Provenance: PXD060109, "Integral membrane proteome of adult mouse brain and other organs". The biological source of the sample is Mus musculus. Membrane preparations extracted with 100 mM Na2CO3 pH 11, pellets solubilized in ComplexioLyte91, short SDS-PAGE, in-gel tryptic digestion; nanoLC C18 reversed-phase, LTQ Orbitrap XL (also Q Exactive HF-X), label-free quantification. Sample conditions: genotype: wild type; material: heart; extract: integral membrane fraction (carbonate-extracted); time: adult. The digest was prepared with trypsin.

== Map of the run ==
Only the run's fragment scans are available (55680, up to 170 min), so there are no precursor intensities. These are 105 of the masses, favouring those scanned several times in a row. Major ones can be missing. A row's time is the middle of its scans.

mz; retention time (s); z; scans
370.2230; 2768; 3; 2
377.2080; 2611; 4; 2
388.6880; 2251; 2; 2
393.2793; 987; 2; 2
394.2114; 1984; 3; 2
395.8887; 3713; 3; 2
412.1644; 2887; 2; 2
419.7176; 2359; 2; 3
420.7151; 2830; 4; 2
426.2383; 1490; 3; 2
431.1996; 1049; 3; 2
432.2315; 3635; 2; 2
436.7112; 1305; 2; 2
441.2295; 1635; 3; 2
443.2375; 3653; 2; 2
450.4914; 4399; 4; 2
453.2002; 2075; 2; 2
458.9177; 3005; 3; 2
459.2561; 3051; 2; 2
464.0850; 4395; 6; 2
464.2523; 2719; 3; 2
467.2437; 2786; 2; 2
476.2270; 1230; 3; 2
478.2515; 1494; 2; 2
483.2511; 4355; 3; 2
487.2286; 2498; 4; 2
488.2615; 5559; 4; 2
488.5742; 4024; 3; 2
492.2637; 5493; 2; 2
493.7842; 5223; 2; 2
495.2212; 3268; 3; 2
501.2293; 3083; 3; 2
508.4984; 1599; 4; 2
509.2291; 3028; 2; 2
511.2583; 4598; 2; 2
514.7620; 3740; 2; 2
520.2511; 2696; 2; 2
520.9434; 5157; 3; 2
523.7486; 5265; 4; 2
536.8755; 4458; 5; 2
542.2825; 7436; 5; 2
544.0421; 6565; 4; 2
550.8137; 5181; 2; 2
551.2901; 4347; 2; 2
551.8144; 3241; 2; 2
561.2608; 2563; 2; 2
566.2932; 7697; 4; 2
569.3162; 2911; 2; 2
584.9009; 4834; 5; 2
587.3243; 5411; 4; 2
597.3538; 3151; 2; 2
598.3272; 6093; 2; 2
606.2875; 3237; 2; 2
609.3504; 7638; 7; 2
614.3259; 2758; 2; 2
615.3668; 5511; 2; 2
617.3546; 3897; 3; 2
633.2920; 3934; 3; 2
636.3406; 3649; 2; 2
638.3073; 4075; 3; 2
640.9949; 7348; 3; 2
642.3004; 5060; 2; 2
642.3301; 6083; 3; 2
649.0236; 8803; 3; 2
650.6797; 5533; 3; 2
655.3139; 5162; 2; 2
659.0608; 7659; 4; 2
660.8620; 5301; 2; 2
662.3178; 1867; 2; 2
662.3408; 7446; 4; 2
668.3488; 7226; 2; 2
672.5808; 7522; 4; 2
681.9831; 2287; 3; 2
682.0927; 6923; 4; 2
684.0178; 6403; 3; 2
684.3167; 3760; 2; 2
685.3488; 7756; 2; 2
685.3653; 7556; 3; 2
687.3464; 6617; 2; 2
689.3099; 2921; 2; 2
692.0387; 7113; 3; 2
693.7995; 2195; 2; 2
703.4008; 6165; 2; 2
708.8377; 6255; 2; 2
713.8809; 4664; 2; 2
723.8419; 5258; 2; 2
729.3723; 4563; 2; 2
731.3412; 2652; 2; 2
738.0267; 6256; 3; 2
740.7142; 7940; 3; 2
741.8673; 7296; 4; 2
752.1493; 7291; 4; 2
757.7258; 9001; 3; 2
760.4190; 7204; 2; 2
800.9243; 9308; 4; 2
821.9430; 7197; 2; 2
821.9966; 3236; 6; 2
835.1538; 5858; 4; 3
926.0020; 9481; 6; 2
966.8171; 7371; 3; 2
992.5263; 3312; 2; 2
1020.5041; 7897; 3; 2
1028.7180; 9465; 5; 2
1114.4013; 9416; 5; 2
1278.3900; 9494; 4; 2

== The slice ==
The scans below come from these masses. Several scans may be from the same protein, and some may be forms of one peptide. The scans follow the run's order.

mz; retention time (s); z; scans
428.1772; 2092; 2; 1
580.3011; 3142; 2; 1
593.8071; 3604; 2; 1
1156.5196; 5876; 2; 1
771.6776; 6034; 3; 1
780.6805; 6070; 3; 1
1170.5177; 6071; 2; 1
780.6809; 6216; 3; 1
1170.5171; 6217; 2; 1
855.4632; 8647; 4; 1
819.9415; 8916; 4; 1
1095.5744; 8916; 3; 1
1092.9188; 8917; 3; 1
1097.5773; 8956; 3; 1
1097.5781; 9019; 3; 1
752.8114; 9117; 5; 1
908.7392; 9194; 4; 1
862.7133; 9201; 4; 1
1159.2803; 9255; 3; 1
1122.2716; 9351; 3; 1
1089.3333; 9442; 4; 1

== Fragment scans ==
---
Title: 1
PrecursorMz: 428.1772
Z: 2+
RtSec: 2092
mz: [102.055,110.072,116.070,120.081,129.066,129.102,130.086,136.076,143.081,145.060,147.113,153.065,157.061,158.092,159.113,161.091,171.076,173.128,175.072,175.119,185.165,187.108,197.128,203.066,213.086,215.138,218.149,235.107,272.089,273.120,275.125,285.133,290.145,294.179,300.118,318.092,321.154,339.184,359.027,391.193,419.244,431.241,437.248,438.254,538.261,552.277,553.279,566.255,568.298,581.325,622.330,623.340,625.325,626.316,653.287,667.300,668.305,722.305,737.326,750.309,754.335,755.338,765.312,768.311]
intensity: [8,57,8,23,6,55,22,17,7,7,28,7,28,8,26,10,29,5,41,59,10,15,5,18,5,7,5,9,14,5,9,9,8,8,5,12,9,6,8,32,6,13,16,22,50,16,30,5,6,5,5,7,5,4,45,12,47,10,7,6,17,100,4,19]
Fragment annotation:
175.119 y_1
290.145 y_2
391.193 y_3
538.261 y_4
653.287 y_5
768.311 y_6
203.066 b_2
318.092 b_3
158.092 y_1-NH3
273.120 y_2-NH3
750.309 y_6-H2O
175.072 a_2
120.081 imm. F
Candidate sequences:
- SS[+27.9949]DFTDR [moderate, 80%]
- S[+27.9949]SDFTDR [very weak, 5%]
- anything else [very weak, 15%]
From: Aquaporin-1 (Aqp1, Q02013)

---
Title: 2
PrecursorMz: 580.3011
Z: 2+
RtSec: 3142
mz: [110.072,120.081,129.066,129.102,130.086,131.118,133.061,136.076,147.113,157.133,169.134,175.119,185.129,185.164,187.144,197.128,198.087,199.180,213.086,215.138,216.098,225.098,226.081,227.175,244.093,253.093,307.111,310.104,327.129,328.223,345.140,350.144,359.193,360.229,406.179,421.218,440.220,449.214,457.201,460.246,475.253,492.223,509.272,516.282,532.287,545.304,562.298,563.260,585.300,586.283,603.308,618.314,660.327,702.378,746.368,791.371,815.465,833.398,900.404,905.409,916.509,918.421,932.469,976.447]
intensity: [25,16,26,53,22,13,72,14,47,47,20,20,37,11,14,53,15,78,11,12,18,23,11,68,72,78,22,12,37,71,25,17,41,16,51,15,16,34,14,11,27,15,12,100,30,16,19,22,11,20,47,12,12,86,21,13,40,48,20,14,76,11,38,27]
Fragment annotation:
147.113 y_1
475.253 y_4
603.308 y_5
702.378 y_6
815.465 y_7
916.509 y_8
244.093 b_2
345.140 b_3
129.102 y_1-H2O
130.086 y_1-NH3
585.300 y_5-H2O
586.283 y_5-NH3
226.081 b_2-H2O
327.129 b_3-H2O
216.098 a_2
457.201 internal-VQDN
Candidate sequences:
- N[+0.9840]QTLVQDNVK [strong, 85%]
- NQ[+0.9840]TLVQDNVK [very weak, 15%]
From: Aquaporin-1 (Aqp1, Q02013)

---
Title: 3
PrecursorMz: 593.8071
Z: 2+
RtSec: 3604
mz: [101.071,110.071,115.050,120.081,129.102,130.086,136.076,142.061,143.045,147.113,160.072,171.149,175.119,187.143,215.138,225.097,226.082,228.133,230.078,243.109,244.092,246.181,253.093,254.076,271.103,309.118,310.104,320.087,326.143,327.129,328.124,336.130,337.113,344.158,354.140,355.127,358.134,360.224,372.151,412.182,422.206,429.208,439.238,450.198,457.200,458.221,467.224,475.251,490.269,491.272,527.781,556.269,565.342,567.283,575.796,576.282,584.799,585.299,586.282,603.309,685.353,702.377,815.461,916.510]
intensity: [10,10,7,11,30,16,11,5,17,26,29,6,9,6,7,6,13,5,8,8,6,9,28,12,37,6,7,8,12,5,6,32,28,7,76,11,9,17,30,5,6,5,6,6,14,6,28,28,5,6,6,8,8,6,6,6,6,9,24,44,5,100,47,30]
Against scan 2, the neutral mass is about 27.01 Da heavier. The peaks in common include that scan's y_1, y_4, y_5, y_6, y_7 and y_8. Moved by the same mass: that scan's b_2 to 271.103, b_3 to 372.151.
Fragment annotation:
147.113 y_1
246.181 y_2
360.224 y_3
475.251 y_4
603.309 y_5
702.377 y_6
815.461 y_7
916.510 y_8
143.045 b_1
271.103 b_2
372.151 b_3
129.102 y_1-H2O
130.086 y_1-NH3
458.221 y_4-NH3
586.282 y_5-NH3
685.353 y_6-NH3
253.093 b_2-H2O
254.076 b_2-NH3
354.140 b_3-H2O
355.127 b_3-NH3
467.224 b_4-H2O
115.050 a_1
243.109 a_2
344.158 a_3
584.799 precursor-H2O^2
187.143 internal-TL-CO
215.138 internal-TL
228.133 internal-VQ
230.078 internal-DN
244.092 internal-QD
358.134 internal-QDN
101.071 imm. Q
Candidate sequences:
- [+27.9949]-NQTLVQDNVK [strong, 90%]
From: Aquaporin-1 (Aqp1, Q02013)

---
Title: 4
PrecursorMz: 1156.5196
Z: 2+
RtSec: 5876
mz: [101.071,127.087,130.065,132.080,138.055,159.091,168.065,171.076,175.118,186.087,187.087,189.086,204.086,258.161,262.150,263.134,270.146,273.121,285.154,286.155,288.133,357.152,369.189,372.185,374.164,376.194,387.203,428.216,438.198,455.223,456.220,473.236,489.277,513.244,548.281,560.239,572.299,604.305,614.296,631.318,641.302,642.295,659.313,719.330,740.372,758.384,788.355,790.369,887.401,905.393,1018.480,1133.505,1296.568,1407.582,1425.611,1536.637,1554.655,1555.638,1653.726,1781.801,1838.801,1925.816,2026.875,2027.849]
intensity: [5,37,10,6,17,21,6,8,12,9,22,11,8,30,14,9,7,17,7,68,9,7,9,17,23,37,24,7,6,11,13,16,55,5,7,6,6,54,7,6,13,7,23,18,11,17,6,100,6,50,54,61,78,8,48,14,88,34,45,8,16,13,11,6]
Fragment annotation:
175.118 y_1
262.150 y_2
376.194 y_3
489.277 y_4
604.305 y_5
719.330 y_6
790.369 y_7
905.393 y_8
1018.480 y_9
1133.505 y_10
1296.568 y_11
1425.611 y_12
1554.655 y_13
1653.726 y_14
1838.801 y_16
1925.816 y_17
2026.875 y_18
286.155 b_2
387.203 b_3
659.313 b_6
758.384 b_7
1536.637 y_13-H2O
369.189 b_3-H2O
456.220 b_4-H2O
513.244 b_5-H2O
641.302 b_6-H2O
740.372 b_7-H2O
258.161 a_2
631.318 a_6
171.076 internal-TS-H2O
186.087 internal-GQ
189.086 internal-TS
273.121 internal-SGQ
285.154 internal-GQV
288.133 internal-WT
372.185 internal-SGQV
374.164 internal-TSGQ
101.071 imm. Q
159.091 imm. W
Candidate sequences:
- VWTSGQVEEYDLDADDINSR [very strong, 99%]
From: Aquaporin-1 (Aqp1, Q02013)

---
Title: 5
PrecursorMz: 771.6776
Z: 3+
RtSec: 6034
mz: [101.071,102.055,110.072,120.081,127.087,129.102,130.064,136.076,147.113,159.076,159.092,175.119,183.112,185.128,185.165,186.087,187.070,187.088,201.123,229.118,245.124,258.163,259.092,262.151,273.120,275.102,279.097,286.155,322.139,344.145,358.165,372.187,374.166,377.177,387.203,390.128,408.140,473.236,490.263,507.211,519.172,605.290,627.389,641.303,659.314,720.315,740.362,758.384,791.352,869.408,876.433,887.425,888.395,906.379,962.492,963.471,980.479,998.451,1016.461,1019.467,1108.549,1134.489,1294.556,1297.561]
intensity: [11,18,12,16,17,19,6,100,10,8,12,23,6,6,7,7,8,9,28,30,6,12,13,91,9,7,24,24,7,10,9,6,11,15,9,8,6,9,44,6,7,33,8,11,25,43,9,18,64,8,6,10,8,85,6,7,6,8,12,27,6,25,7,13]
Compared with scan 4, this peptide measures about 0.99 Da heavier. The peaks in common include that scan's b_2, b_3, b_6, b_7, y_1 and y_2. Shifted by that mass: scan 4's y_3 to 377.177, y_4 to 490.263, y_5 to 605.290, y_6 to 720.315, y_7 to 791.352.
Fragment annotation:
175.119 y_1
262.151 y_2
377.177 y_3
490.263 y_4
605.290 y_5
720.315 y_6
791.352 y_7
906.379 y_8
1019.467 y_9
1134.489 y_10
1297.561 y_11
286.155 b_2
387.203 b_3
659.314 b_6
758.384 b_7
887.425 b_8
1016.461 b_9
1294.556 b_11
245.124 y_2-NH3
473.236 y_4-NH3
641.303 b_6-H2O
869.408 b_8-H2O
998.451 b_9-H2O
258.163 a_2
159.076 internal-DA-CO
186.087 internal-GQ
187.070 internal-DA
201.123 internal-VE-CO
229.118 internal-VE
259.092 internal-EE
273.120 internal-SGQ
279.097 internal-YD
344.145 internal-DLD
372.187 internal-SGQV
374.166 internal-TSGQ
390.128 internal-EYD-H2O
408.140 internal-EYD
507.211 internal-YDLD
101.071 imm. Q
102.055 imm. E
136.076 imm. Y
159.092 imm. W
Candidate sequences:
- VWTSGQVEEYDLDADDIN[+0.9840]SR [very strong, 99%]
From: Aquaporin-1 (Aqp1, Q02013)

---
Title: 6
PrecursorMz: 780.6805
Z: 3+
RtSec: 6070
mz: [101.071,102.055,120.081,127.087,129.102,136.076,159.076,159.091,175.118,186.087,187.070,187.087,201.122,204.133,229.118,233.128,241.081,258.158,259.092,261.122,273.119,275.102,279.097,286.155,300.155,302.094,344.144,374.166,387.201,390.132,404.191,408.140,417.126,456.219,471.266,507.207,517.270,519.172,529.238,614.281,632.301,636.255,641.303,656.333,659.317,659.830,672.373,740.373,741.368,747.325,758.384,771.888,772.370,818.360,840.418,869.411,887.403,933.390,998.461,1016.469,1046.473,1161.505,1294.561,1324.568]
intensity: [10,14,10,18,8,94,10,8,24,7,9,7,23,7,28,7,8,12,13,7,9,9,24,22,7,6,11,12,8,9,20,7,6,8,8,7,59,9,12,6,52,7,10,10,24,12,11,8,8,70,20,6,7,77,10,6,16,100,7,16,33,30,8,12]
Against scan 4, this peptide measures about 28.00 Da heavier. Recurring here: scan 4's b_2, b_3, b_6, b_7 and y_1. Shifted by that mass: scan 4's y_3 to 404.191, y_4 to 517.270, y_5 to 632.301, y_6 to 747.325, y_7 to 818.360.
Fragment annotation:
175.118 y_1
404.191 y_3
517.270 y_4
632.301 y_5
747.325 y_6
374.166 y_6^2
818.360 y_7
933.390 y_8
1046.473 y_9
1161.505 y_10
1324.568 y_11
286.155 b_2
387.201 b_3
659.317 b_6
758.384 b_7
1016.469 b_9
1294.561 b_11
273.119 y_2-NH3
614.281 y_5-H2O
456.219 b_4-H2O
641.303 b_6-H2O
740.373 b_7-H2O
741.368 b_7-NH3
869.411 b_8-H2O
998.461 b_9-H2O
258.158 a_2
159.076 internal-DA-CO
186.087 internal-GQ
187.070 internal-DA
201.122 internal-VE-CO
229.118 internal-VE
241.081 internal-EE-H2O
259.092 internal-EE
279.097 internal-YD
300.155 internal-LDA
344.144 internal-DLD
390.132 internal-EYD-H2O
408.140 internal-EYD
417.126 internal-DADD
507.207 internal-YDLD
101.071 imm. Q
102.055 imm. E
136.076 imm. Y
159.091 imm. W
Candidate sequences:
- VWTSGQVEEYDLDADDINS[+27.9949]R [strong, 90%]
From: Aquaporin-1 (Aqp1, Q02013)

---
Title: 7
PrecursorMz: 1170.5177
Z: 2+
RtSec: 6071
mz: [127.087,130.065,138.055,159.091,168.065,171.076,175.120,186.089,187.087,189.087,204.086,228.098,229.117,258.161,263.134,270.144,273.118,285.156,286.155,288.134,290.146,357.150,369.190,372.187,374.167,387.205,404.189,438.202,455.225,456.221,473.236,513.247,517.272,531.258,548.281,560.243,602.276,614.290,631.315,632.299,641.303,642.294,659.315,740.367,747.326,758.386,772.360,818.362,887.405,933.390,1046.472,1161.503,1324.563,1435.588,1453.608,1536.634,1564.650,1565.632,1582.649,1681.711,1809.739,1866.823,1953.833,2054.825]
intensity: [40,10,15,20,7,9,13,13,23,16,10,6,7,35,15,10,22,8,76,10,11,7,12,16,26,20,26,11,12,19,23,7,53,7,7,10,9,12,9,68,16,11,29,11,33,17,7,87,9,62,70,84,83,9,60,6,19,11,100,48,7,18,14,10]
The same neutral mass as scan 6, at another charge and at about the same time. Recurring here: that scan's y_4, y_5, y_6, y_7, y_8, y_9, y_10 and y_11.
Fragment annotation:
175.120 y_1
290.146 y_2
404.189 y_3
517.272 y_4
632.299 y_5
747.326 y_6
818.362 y_7
933.390 y_8
1046.472 y_9
1161.503 y_10
1324.563 y_11
1453.608 y_12
1582.649 y_13
1681.711 y_14
1953.833 y_17
286.155 b_2
387.205 b_3
531.258 b_5
659.315 b_6
758.386 b_7
273.118 y_2-NH3
614.290 y_5-H2O
1435.588 y_12-H2O
1564.650 y_13-H2O
1565.632 y_13-NH3
369.190 b_3-H2O
456.221 b_4-H2O
513.247 b_5-H2O
641.303 b_6-H2O
642.294 b_6-NH3
740.367 b_7-H2O
258.161 a_2
171.076 internal-TS-H2O
186.089 internal-GQ
189.087 internal-TS
229.117 internal-VE
285.156 internal-GQV
288.134 internal-WT
372.187 internal-SGQV
374.167 internal-TSGQ
159.091 imm. W
Candidate sequences:
- VWTSGQVEEYDLDADDINS[+27.9949]R [strong, 90%]
From: Aquaporin-1 (Aqp1, Q02013)

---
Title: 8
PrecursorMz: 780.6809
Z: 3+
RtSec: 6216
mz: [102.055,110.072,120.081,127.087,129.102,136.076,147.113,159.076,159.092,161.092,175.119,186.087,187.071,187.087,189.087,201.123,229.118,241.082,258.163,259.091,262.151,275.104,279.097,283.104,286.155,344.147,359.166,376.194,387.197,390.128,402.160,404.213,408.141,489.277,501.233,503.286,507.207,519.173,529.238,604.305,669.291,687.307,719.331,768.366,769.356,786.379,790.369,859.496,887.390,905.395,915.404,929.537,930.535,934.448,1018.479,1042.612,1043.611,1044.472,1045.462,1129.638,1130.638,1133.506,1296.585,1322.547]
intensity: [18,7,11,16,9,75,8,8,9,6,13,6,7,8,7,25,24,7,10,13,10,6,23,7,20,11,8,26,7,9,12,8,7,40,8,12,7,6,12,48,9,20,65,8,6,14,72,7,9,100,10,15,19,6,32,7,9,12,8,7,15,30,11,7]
The same neutral mass as scan 7, at another charge, but 2 min later. A modification may sit on another residue here, which would move the fragments between the two sites. The peaks in common include that scan's b_2, b_3 and y_1.
Fragment annotation:
175.119 y_1
262.151 y_2
376.194 y_3
489.277 y_4
604.305 y_5
719.331 y_6
790.369 y_7
905.395 y_8
1018.479 y_9
1133.506 y_10
286.155 b_2
387.197 b_3
687.307 b_6
786.379 b_7
1044.472 b_9
1322.547 b_11
359.166 y_3-NH3
887.390 y_8-H2O
501.233 y_9-NH3^2
669.291 b_6-H2O
768.366 b_7-H2O
769.356 b_7-NH3
258.163 a_2
159.076 internal-DA-CO
186.087 internal-GQ
187.071 internal-DA
201.123 internal-VE-CO
229.118 internal-VE
241.082 internal-EE-H2O
259.091 internal-EE
279.097 internal-YD
344.147 internal-DLD
390.128 internal-EYD-H2O
402.160 internal-TS[+27.9949]GQ
408.141 internal-EYD
507.207 internal-YDLD
102.055 imm. E
136.076 imm. Y
159.092 imm. W
Candidate sequences:
- VWTS[+27.9949]GQVEEYDLDADDINSR [moderate, 75%]
- VWT[+27.9949]SGQVEEYDLDADDINSR [very weak, 10%]
- anything else [very weak, 15%]
From: Aquaporin-1 (Aqp1, Q02013)

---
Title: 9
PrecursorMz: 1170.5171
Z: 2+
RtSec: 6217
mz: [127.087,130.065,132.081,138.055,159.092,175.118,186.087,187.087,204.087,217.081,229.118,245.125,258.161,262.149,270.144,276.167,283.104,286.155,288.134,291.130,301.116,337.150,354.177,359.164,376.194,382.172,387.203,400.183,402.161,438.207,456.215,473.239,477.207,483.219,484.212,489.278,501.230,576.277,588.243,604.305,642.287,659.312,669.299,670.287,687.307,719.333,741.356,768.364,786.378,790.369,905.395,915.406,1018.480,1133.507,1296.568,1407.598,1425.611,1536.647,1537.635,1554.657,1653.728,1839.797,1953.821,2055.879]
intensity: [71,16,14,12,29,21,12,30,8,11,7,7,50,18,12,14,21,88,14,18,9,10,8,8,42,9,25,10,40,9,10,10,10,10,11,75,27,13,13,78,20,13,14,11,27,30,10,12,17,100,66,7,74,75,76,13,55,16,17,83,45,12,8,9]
Same neutral mass as scan 6, at another charge, but 2 min later. A modification may sit on another residue here, which would move the fragments between the two sites. Recurring here: scan 6's b_2, b_3 and y_1.
Fragment annotation:
175.118 y_1
262.149 y_2
376.194 y_3
489.278 y_4
604.305 y_5
719.333 y_6
790.369 y_7
905.395 y_8
1018.480 y_9
1133.507 y_10
1296.568 y_11
1425.611 y_12
1554.657 y_13
1653.728 y_14
1953.821 y_17
286.155 b_2
387.203 b_3
687.307 b_6
786.378 b_7
245.125 y_2-NH3
359.164 y_3-NH3
1407.598 y_12-H2O
1536.647 y_13-H2O
1537.635 y_13-NH3
669.299 b_6-H2O
670.287 b_6-NH3
768.364 b_7-H2O
258.161 a_2
659.312 a_6
186.087 internal-GQ
217.081 internal-TS[+27.9949]
229.118 internal-VE
283.104 internal-S[+27.9949]GQ-H2O
288.134 internal-WT
301.116 internal-S[+27.9949]GQ
400.183 internal-S[+27.9949]GQV
402.161 internal-TS[+27.9949]GQ
159.092 imm. W
Candidate sequences:
- VWTS[+27.9949]GQVEEYDLDADDINSR [strong, 85%]
- anything else [very weak, 15%]
From: Aquaporin-1 (Aqp1, Q02013)

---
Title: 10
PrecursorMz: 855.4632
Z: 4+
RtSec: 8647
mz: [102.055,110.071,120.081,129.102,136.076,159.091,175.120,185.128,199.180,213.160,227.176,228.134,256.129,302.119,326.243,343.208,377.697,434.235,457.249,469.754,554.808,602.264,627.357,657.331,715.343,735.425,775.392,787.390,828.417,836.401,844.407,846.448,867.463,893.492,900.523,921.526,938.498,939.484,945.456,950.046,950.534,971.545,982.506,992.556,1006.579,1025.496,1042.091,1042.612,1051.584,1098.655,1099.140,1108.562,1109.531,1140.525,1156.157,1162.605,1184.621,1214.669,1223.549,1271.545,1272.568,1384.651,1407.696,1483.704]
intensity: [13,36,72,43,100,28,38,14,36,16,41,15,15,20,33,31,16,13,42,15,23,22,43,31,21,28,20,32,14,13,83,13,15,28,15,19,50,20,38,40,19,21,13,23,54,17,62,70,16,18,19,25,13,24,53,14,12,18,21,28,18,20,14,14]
Fragment annotation:
175.120 y_1
343.208 y_3
457.249 y_4
627.357 y_6
787.390 y_7
844.407 y_8
945.456 y_9
1223.549 y_11
1407.696 y_13
1184.621 y_23^2
657.331 b_7
377.697 b_8^2
867.463 b_9
434.235 b_9^2
938.498 b_10
469.754 b_10^2
1051.584 b_11
554.808 b_12^2
893.492 b_19^2
950.046 b_20^2
1006.579 b_21^2
1042.091 b_22^2
1098.655 b_23^2
1156.157 b_24^2
185.128 internal-LA
199.180 internal-LL-CO
227.176 internal-LL
228.134 internal-IN
256.129 internal-SAP
110.071 imm. H
136.076 imm. Y
Candidate sequences:
- RDLGGSAPLAIGLSVALGHLLAIDYTGC[+57.0215]GINPAR [very strong, 99%]
From: Aquaporin-1 (Aqp1, Q02013)

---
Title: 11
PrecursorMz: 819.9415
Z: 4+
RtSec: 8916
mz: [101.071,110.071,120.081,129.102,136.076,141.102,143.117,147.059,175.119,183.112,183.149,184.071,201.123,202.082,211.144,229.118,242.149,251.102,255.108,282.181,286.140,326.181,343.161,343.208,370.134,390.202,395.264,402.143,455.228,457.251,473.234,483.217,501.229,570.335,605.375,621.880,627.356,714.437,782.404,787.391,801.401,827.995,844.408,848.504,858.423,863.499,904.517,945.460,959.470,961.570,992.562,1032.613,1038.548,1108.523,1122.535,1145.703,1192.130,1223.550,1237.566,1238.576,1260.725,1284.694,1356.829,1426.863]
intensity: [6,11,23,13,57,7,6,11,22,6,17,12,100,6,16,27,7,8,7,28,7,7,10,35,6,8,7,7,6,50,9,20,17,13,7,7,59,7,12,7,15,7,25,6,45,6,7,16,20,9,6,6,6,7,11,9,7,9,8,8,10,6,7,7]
Fragment annotation:
175.119 y_1
343.208 y_3
457.251 y_4
570.335 y_5
627.356 y_6
801.401 y_7
858.423 y_8
959.470 y_9
1122.535 y_10
1237.566 y_11
229.118 b_2
286.140 b_3
343.161 b_4
501.229 b_6
782.404 b_9
326.181 y_3-NH3
483.217 b_6-H2O
201.123 a_2
473.234 a_6
183.149 internal-PL-CO
184.071 internal-GGS-H2O
202.082 internal-GGS
211.144 internal-PL
242.149 internal-AIG
282.181 internal-APL
395.264 internal-PLAI
110.071 imm. H
136.076 imm. Y
1238.576 y_11 M+1
Candidate sequences:
- DLGGSAPLAIGLSVALGHLLAIDYTGC[+71.0371]GINPAR [weak, 40%]
- anything else [weak, 60%]
From: Aquaporin-1 (Aqp1, Q02013), if the peptide is right

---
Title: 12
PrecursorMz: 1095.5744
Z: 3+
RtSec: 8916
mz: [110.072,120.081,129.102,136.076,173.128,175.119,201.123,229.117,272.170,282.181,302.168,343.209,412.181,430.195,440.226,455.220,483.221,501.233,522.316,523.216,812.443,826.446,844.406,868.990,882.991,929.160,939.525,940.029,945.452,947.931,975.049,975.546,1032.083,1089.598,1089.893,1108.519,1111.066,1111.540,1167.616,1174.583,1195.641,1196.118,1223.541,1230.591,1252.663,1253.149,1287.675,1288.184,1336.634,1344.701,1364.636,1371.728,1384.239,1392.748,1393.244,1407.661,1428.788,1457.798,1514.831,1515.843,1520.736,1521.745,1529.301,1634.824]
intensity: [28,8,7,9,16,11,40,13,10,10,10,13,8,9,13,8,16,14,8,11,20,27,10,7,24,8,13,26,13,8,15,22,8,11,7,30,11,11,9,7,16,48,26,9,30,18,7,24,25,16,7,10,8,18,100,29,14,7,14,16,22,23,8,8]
Fragment annotation: no ion series assigned
Candidate sequences: no peptide assigned

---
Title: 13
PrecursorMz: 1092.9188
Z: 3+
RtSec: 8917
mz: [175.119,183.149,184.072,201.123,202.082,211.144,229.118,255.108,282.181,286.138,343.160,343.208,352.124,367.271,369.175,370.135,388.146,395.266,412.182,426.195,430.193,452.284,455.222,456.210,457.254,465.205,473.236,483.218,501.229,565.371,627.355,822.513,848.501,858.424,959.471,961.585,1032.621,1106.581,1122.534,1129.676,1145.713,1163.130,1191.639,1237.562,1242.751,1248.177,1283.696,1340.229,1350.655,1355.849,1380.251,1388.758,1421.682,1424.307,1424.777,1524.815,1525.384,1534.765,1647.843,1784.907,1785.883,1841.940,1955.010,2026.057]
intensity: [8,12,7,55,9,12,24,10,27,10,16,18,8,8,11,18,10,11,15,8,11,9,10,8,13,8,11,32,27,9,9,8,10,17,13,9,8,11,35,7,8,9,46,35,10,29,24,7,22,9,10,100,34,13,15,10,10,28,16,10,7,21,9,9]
Compared with scan 10, the neutral mass is about 142.09 Da lighter. Shared peaks include scan 10's y_1, y_3, y_4 and y_6.
Fragment annotation:
175.119 y_1
343.208 y_3
457.254 y_4
627.355 y_6
858.424 y_8
959.471 y_9
1122.534 y_10
1237.562 y_11
1350.655 y_12
1421.682 y_13
1534.765 y_14
1647.843 y_15
1784.907 y_16
1841.940 y_17
1955.010 y_18
2026.057 y_19
1106.581 y_21^2
1163.130 y_22^2
1191.639 y_23^2
1248.177 y_24^2
1283.696 y_25^2
1340.229 y_26^2
1388.758 y_27^2
1524.815 y_31^2
229.118 b_2
286.138 b_3
343.160 b_4
430.193 b_5
501.229 b_6
1380.251 y_27-NH3^2
412.182 b_5-H2O
483.218 b_6-H2O
201.123 a_2
473.236 a_6
183.149 internal-PL-CO
184.072 internal-GGS-H2O
202.082 internal-GGS
211.144 internal-PL
282.181 internal-APL
395.266 internal-PLAI
452.284 internal-PLAIG
565.371 internal-PLAIGL
Candidate sequences:
- DLGGSAPLAIGLSVALGHLLAIDYTGC[+71.0371]GINPAR [moderate, 75%]
- anything else [very weak, 25%]
From: Aquaporin-1 (Aqp1, Q02013), if the peptide is right

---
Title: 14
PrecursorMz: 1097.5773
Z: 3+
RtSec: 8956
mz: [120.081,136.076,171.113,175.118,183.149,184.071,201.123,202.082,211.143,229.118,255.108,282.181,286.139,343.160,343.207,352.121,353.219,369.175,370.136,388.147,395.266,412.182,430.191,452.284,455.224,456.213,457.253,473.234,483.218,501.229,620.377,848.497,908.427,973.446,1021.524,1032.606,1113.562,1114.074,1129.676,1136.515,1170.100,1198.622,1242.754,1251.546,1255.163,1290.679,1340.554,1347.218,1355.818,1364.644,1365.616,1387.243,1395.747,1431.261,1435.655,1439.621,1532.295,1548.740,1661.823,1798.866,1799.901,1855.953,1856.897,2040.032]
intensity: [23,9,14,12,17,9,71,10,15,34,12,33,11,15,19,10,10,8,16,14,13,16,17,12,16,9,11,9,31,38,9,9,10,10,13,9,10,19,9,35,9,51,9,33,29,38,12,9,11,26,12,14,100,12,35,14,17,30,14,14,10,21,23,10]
Against scan 10, the neutral mass is about 128.11 Da lighter. The peaks in common include that scan's y_1, y_3 and y_4.
Fragment annotation:
175.118 y_1
343.207 y_3
457.253 y_4
973.446 y_9
1136.515 y_10
1251.546 y_11
1435.655 y_13
1548.740 y_14
1661.823 y_15
1798.866 y_16
2040.032 y_19
1113.562 y_21^2
1170.100 y_22^2
1198.622 y_23^2
1255.163 y_24^2
1290.679 y_25^2
1347.218 y_26^2
1395.747 y_27^2
1431.261 y_28^2
229.118 b_2
286.139 b_3
343.160 b_4
430.191 b_5
501.229 b_6
1387.243 y_27-NH3^2
412.182 b_5-H2O
483.218 b_6-H2O
201.123 a_2
473.234 a_6
171.113 internal-LG
183.149 internal-PL-CO
184.071 internal-GGS-H2O
202.082 internal-GGS
211.143 internal-PL
282.181 internal-APL
353.219 internal-APLA
395.266 internal-PLAI
452.284 internal-PLAIG
136.076 imm. Y
Candidate sequences:
- DLGGSAPLAIGLSVALGHLLAIDYT[+27.9949]GC[+57.0215]GINPAR [strong, 85%]
- anything else [very weak, 15%]
From: Aquaporin-1 (Aqp1, Q02013)

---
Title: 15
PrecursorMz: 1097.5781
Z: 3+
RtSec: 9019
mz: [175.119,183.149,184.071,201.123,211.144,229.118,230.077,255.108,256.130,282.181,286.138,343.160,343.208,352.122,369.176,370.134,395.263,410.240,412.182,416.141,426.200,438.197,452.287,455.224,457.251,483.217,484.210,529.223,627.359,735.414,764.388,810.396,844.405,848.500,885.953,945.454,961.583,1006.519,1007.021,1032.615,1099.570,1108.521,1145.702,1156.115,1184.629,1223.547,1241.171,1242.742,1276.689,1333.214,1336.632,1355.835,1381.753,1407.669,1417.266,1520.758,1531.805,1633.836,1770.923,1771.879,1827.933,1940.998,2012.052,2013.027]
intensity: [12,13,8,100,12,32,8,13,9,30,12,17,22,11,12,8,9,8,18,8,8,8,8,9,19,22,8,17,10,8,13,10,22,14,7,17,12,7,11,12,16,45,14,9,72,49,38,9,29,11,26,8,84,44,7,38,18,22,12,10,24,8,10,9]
The same precursor as scan 14. A modification may sit on another residue here, which would move the fragments between the two sites. Recurring here: that scan's b_2, b_3, b_4, y_1, y_3 and y_4.
Fragment annotation:
175.119 y_1
343.208 y_3
457.251 y_4
627.359 y_6
844.405 y_8
945.454 y_9
1108.521 y_10
1223.547 y_11
1336.632 y_12
1407.669 y_13
1520.758 y_14
1633.836 y_15
885.953 y_16^2
1827.933 y_17
1940.998 y_18
2012.052 y_19
1006.519 y_19^2
1099.570 y_21^2
1156.115 y_22^2
1184.629 y_23^2
1241.171 y_24^2
1276.689 y_25^2
1333.214 y_26^2
1381.753 y_27^2
1417.266 y_28^2
1531.805 y_31^2
229.118 b_2
286.138 b_3
343.160 b_4
529.223 b_6
810.396 b_9
201.123 a_2
183.149 internal-PL-CO
211.144 internal-PL
230.077 internal-GGS[+27.9949]
282.181 internal-APL
395.263 internal-PLAI
452.287 internal-PLAIG
1007.021 y_19^2 M+1
Candidate sequences:
- DLGGS[+27.9949]APLAIGLSVALGHLLAIDYTGC[+57.0215]GINPAR [moderate, 80%]
- anything else [very weak, 20%]
From: Aquaporin-1 (Aqp1, Q02013), if the peptide is right

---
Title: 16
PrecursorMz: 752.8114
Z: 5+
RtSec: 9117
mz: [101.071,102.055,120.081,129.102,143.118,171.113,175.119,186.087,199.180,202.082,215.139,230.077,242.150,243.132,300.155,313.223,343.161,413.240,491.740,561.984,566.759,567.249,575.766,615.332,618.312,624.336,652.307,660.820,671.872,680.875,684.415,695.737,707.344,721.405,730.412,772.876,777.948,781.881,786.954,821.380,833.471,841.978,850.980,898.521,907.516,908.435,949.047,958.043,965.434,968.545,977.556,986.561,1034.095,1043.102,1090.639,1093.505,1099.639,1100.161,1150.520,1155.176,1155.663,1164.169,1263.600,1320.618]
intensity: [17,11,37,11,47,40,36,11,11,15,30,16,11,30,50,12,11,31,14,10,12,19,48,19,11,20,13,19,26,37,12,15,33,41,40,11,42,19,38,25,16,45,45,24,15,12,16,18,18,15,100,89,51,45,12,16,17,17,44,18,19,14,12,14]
Fragment annotation:
175.119 y_1
624.336 y_10^2
680.875 y_11^2
730.412 y_12^2
786.954 y_13^2
850.980 y_14^2
907.516 y_15^2
958.043 y_16^2
986.561 y_17^2
1043.102 y_18^2
695.737 y_18^3
1099.639 y_19^2
1164.169 y_20^2
230.077 b_2
343.161 b_3
707.344 b_7
821.380 b_8
908.435 b_9
965.434 b_10
1093.505 b_11
1150.520 b_12
575.766 b_12^2
1263.600 b_13
1320.618 b_14
660.820 b_14^2
781.881 b_16^2
615.332 y_10-H2O^2
671.872 y_11-H2O^2
721.405 y_12-H2O^2
777.948 y_13-H2O^2
841.978 y_14-H2O^2
898.521 y_15-H2O^2
949.047 y_16-H2O^2
977.556 y_17-H2O^2
1034.095 y_18-H2O^2
1090.639 y_19-H2O^2
1155.176 y_20-H2O^2
1155.663 y_20-NH3^2
566.759 b_12-H2O^2
567.249 b_12-NH3^2
652.307 b_14-NH3^2
772.876 b_16-H2O^2
202.082 a_2
143.118 internal-GL-CO
171.113 internal-GL
186.087 internal-GQ
215.139 internal-TL
242.150 internal-LQ
243.132 internal-IE
300.155 internal-DLA
413.240 internal-LGIE
101.071 imm. Q
102.055 imm. E
Candidate sequences:
- NDLAHGVNSGQGLGIEIIGTLQLVLC[+57.0215]VLATTDRRR [very strong, 99%]
From: Aquaporin-1 (Aqp1, Q02013)

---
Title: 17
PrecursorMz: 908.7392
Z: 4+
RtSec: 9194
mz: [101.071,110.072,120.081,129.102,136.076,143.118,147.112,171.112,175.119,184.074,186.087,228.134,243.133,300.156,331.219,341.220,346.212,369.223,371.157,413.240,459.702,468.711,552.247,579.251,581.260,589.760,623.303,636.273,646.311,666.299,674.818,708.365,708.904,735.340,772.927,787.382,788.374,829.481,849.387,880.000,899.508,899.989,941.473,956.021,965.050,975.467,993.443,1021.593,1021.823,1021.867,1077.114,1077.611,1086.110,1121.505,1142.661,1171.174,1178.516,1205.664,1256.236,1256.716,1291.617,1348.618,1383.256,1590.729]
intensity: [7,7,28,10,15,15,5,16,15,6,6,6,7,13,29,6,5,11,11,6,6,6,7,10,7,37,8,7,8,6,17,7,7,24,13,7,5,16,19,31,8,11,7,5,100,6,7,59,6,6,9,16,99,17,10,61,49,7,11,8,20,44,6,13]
Fragment annotation:
175.119 y_1
331.219 y_2
708.904 y_12^2
772.927 y_13^2
829.481 y_14^2
880.000 y_15^2
965.050 y_17^2
1021.593 y_18^2
1086.110 y_19^2
1142.661 y_20^2
1171.174 y_21^2
1256.236 y_23^2
899.508 y_25^3
371.157 b_3
579.251 b_5
636.273 b_6
735.340 b_7
849.387 b_8
468.711 b_9^2
993.443 b_10
1121.505 b_11
1178.516 b_12
589.760 b_12^2
1291.617 b_13
646.311 b_13^2
1348.618 b_14
674.818 b_14^2
1590.729 b_16
899.989 y_16-NH3^2
1077.114 y_19-H2O^2
1077.611 y_19-NH3^2
1383.256 y_26-H2O^2
459.702 b_9-H2O^2
552.247 b_11-H2O^2
581.260 b_12-NH3^2
666.299 b_14-NH3^2
143.118 internal-GL-CO
171.112 internal-GL
186.087 internal-GQ
228.134 internal-GLG
243.133 internal-IE
300.156 internal-DLA
341.220 internal-QLV
413.240 internal-LGIE
101.071 imm. Q
110.072 imm. H
Candidate sequences:
- [+27.9949]-NDLAHGVNSGQGLGIEIIGTLQLVLC[+57.0215]VLATTDRR [moderate, 80%]
- anything else [very weak, 20%]
From: Aquaporin-1 (Aqp1, Q02013), if the peptide is right

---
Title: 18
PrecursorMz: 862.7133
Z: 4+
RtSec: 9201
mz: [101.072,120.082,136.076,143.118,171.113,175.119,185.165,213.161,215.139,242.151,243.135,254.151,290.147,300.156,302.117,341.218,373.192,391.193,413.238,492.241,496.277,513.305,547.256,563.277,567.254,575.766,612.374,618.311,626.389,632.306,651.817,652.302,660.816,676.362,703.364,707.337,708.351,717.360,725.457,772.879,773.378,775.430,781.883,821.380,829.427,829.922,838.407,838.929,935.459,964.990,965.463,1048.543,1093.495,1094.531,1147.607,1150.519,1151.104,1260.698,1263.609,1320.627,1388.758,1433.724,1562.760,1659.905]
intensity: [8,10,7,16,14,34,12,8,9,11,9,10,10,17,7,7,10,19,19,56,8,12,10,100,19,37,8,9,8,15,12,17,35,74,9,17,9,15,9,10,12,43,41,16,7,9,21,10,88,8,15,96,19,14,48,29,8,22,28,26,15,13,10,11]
Compared with scan 16, the neutral mass is about 312.20 Da lighter. Shared peaks include that scan's b_11, b_12, b_12^2, b_13, b_14, b_14^2, b_16^2 and y_1.
Fragment annotation:
175.119 y_1
290.147 y_2
391.193 y_3
492.241 y_4
563.277 y_5
676.362 y_6
775.430 y_7
935.459 y_8
1048.543 y_9
1147.607 y_10
1260.698 y_11
1388.758 y_12
1659.905 y_15
707.337 b_7
821.380 b_8
1093.495 b_11
547.256 b_11^2
1150.519 b_12
575.766 b_12^2
1263.609 b_13
632.306 b_13^2
1320.627 b_14
660.816 b_14^2
1433.724 b_15
717.360 b_15^2
1562.760 b_16
781.883 b_16^2
1151.104 b_23^2
567.254 b_12-NH3^2
651.817 b_14-H2O^2
652.302 b_14-NH3^2
708.351 b_15-H2O^2
772.879 b_16-H2O^2
829.427 b_17-H2O^2
964.990 b_20-H2O^2
143.118 internal-GL-CO
171.113 internal-GL
185.165 internal-LV-CO
213.161 internal-LV
215.139 internal-TL
242.151 internal-LQ
243.135 internal-IE
300.156 internal-DLA
341.218 internal-QLV
373.192 internal-VLC[+57.0215]
413.238 internal-LGIE
101.072 imm. Q
773.378 b_16-H2O^2 M+1
829.922 b_17-H2O^2 M+1
Candidate sequences:
- NDLAHGVNSGQGLGIEIIGTLQLVLC[+57.0215]VLATTDR [very strong, 99%]
From: Aquaporin-1 (Aqp1, Q02013)

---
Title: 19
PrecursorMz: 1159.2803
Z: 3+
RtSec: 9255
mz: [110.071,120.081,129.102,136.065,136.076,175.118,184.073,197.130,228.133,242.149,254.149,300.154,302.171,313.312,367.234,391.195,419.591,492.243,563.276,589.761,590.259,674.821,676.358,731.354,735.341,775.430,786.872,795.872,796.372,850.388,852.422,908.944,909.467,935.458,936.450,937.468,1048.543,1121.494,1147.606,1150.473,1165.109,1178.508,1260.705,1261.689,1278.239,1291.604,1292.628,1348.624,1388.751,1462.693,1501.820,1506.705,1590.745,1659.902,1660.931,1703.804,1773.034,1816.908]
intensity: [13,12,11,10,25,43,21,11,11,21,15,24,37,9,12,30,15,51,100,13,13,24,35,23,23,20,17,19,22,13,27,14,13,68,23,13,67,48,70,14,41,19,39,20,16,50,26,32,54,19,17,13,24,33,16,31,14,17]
Fragment annotation: no ion series assigned
Candidate sequences: unknown

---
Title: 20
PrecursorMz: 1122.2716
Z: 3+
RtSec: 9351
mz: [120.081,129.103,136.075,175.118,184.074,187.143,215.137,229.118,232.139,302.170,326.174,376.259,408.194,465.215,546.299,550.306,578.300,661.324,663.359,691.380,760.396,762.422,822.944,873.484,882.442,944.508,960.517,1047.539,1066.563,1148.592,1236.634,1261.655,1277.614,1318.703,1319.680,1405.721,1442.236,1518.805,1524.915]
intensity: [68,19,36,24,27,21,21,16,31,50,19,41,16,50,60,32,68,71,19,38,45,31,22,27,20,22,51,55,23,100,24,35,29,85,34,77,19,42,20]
Fragment annotation:
175.118 y_1
232.139 y_2
546.299 y_5
661.324 y_6
760.396 y_7
873.484 y_8
960.517 y_9
1047.539 y_10
1148.592 y_11
1261.655 y_12
1318.703 y_13
1405.721 y_14
1518.805 y_15
465.215 b_4
578.300 b_5
691.380 b_6
762.422 b_7
1277.614 b_12
550.306 a_5
187.143 internal-IT-CO
215.137 internal-IT
302.170 internal-ITS
408.194 internal-MYI
136.075 imm. Y
Candidate sequences:
- AVMYIIAQC[+57.0215]VGAIVATAILSGITSSLVDNSLGR with an M+1 precursor [very strong, 99%]
From: Aquaporin-1 (Aqp1, Q02013)

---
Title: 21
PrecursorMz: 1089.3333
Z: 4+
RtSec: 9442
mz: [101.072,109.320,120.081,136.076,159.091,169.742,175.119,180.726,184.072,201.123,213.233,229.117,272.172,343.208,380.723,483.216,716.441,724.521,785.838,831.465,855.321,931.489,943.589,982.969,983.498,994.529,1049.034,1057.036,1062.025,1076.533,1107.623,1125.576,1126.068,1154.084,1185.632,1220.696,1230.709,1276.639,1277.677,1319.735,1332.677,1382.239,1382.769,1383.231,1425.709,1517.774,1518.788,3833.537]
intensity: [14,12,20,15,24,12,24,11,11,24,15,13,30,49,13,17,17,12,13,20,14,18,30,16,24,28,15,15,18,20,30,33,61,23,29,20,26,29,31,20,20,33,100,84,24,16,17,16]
Fragment annotation:
175.119 y_1
272.172 y_2
343.208 y_3
716.441 y_6
831.465 y_7
994.529 y_8
1107.623 y_9
1220.696 y_10
983.498 b_17^2
1076.533 b_18^2
1126.068 b_19^2
1276.639 b_22^2
1425.709 b_26^2
1517.774 b_28^2
120.081 imm. F
136.076 imm. Y
159.091 imm. W
Candidate sequences:
- SFGSAVLTRNFSN[+0.9840]HWIFWVGPFIGGALAVLIYDFILAPR with an M+1 precursor [weak, 45%]
- SFGSAVLTRN[+0.9840]FSNHWIFWVGPFIGGALAVLIYDFILAPR with an M+1 precursor [weak, 40%]
From: Aquaporin-1 (Aqp1, Q02013)

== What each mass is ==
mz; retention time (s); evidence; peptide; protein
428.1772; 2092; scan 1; SS[+27.9949]DFTDR (site uncertain); Aqp1
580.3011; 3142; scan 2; N[+0.9840]QTLVQDNVK (site uncertain); Aqp1
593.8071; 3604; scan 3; [+27.9949]-NQTLVQDNVK; Aqp1
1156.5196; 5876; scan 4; VWTSGQVEEYDLDADDINSR; Aqp1
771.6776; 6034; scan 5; VWTSGQVEEYDLDADDIN[+0.9840]SR; Aqp1
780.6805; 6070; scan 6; VWTSGQVEEYDLDADDINS[+27.9949]R; Aqp1
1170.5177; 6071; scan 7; VWTSGQVEEYDLDADDINS[+27.9949]R; Aqp1
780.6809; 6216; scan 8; VWTS[+27.9949]GQVEEYDLDADDINSR (site uncertain); Aqp1
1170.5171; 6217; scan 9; VWTS[+27.9949]GQVEEYDLDADDINSR; Aqp1
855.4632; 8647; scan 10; RDLGGSAPLAIGLSVALGHLLAIDYTGC[+57.0215]GINPAR; Aqp1
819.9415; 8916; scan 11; DLGGSAPLAIGLSVALGHLLAIDYTGC[+71.0371]GINPAR (only a guess); Aqp1, if the peptide is right
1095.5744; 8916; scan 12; not assigned; -
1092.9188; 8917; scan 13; DLGGSAPLAIGLSVALGHLLAIDYTGC[+71.0371]GINPAR (uncertain); Aqp1, if the peptide is right
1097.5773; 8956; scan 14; DLGGSAPLAIGLSVALGHLLAIDYT[+27.9949]GC[+57.0215]GINPAR; Aqp1
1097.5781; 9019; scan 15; DLGGS[+27.9949]APLAIGLSVALGHLLAIDYTGC[+57.0215]GINPAR (uncertain); Aqp1, if the peptide is right
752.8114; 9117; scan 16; NDLAHGVNSGQGLGIEIIGTLQLVLC[+57.0215]VLATTDRRR; Aqp1
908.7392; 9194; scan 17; [+27.9949]-NDLAHGVNSGQGLGIEIIGTLQLVLC[+57.0215]VLATTDRR (uncertain); Aqp1, if the peptide is right
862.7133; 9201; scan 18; NDLAHGVNSGQGLGIEIIGTLQLVLC[+57.0215]VLATTDR; Aqp1
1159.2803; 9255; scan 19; not assigned; -
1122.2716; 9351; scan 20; AVMYIIAQC[+57.0215]VGAIVATAILSGITSSLVDNSLGR with an M+1 precursor; Aqp1
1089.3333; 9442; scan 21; SFGSAVLTRNFSN[+0.9840]HWIFWVGPFIGGALAVLIYDFILAPR with an M+1 precursor (uncertain); Aqp1

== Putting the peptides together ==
- Scans 1, 2, 3, 4, 5, 6, 7, 8, 9, 10, 14, 16, 18, 20 and 21: 9 peptides of Aquaporin-1 (Aqp1, Q02013). These scans cover residues 42-51, 94-241 and 244-263 of its 269 residues. Scans 11, 13, 15 and 17 may belong here too.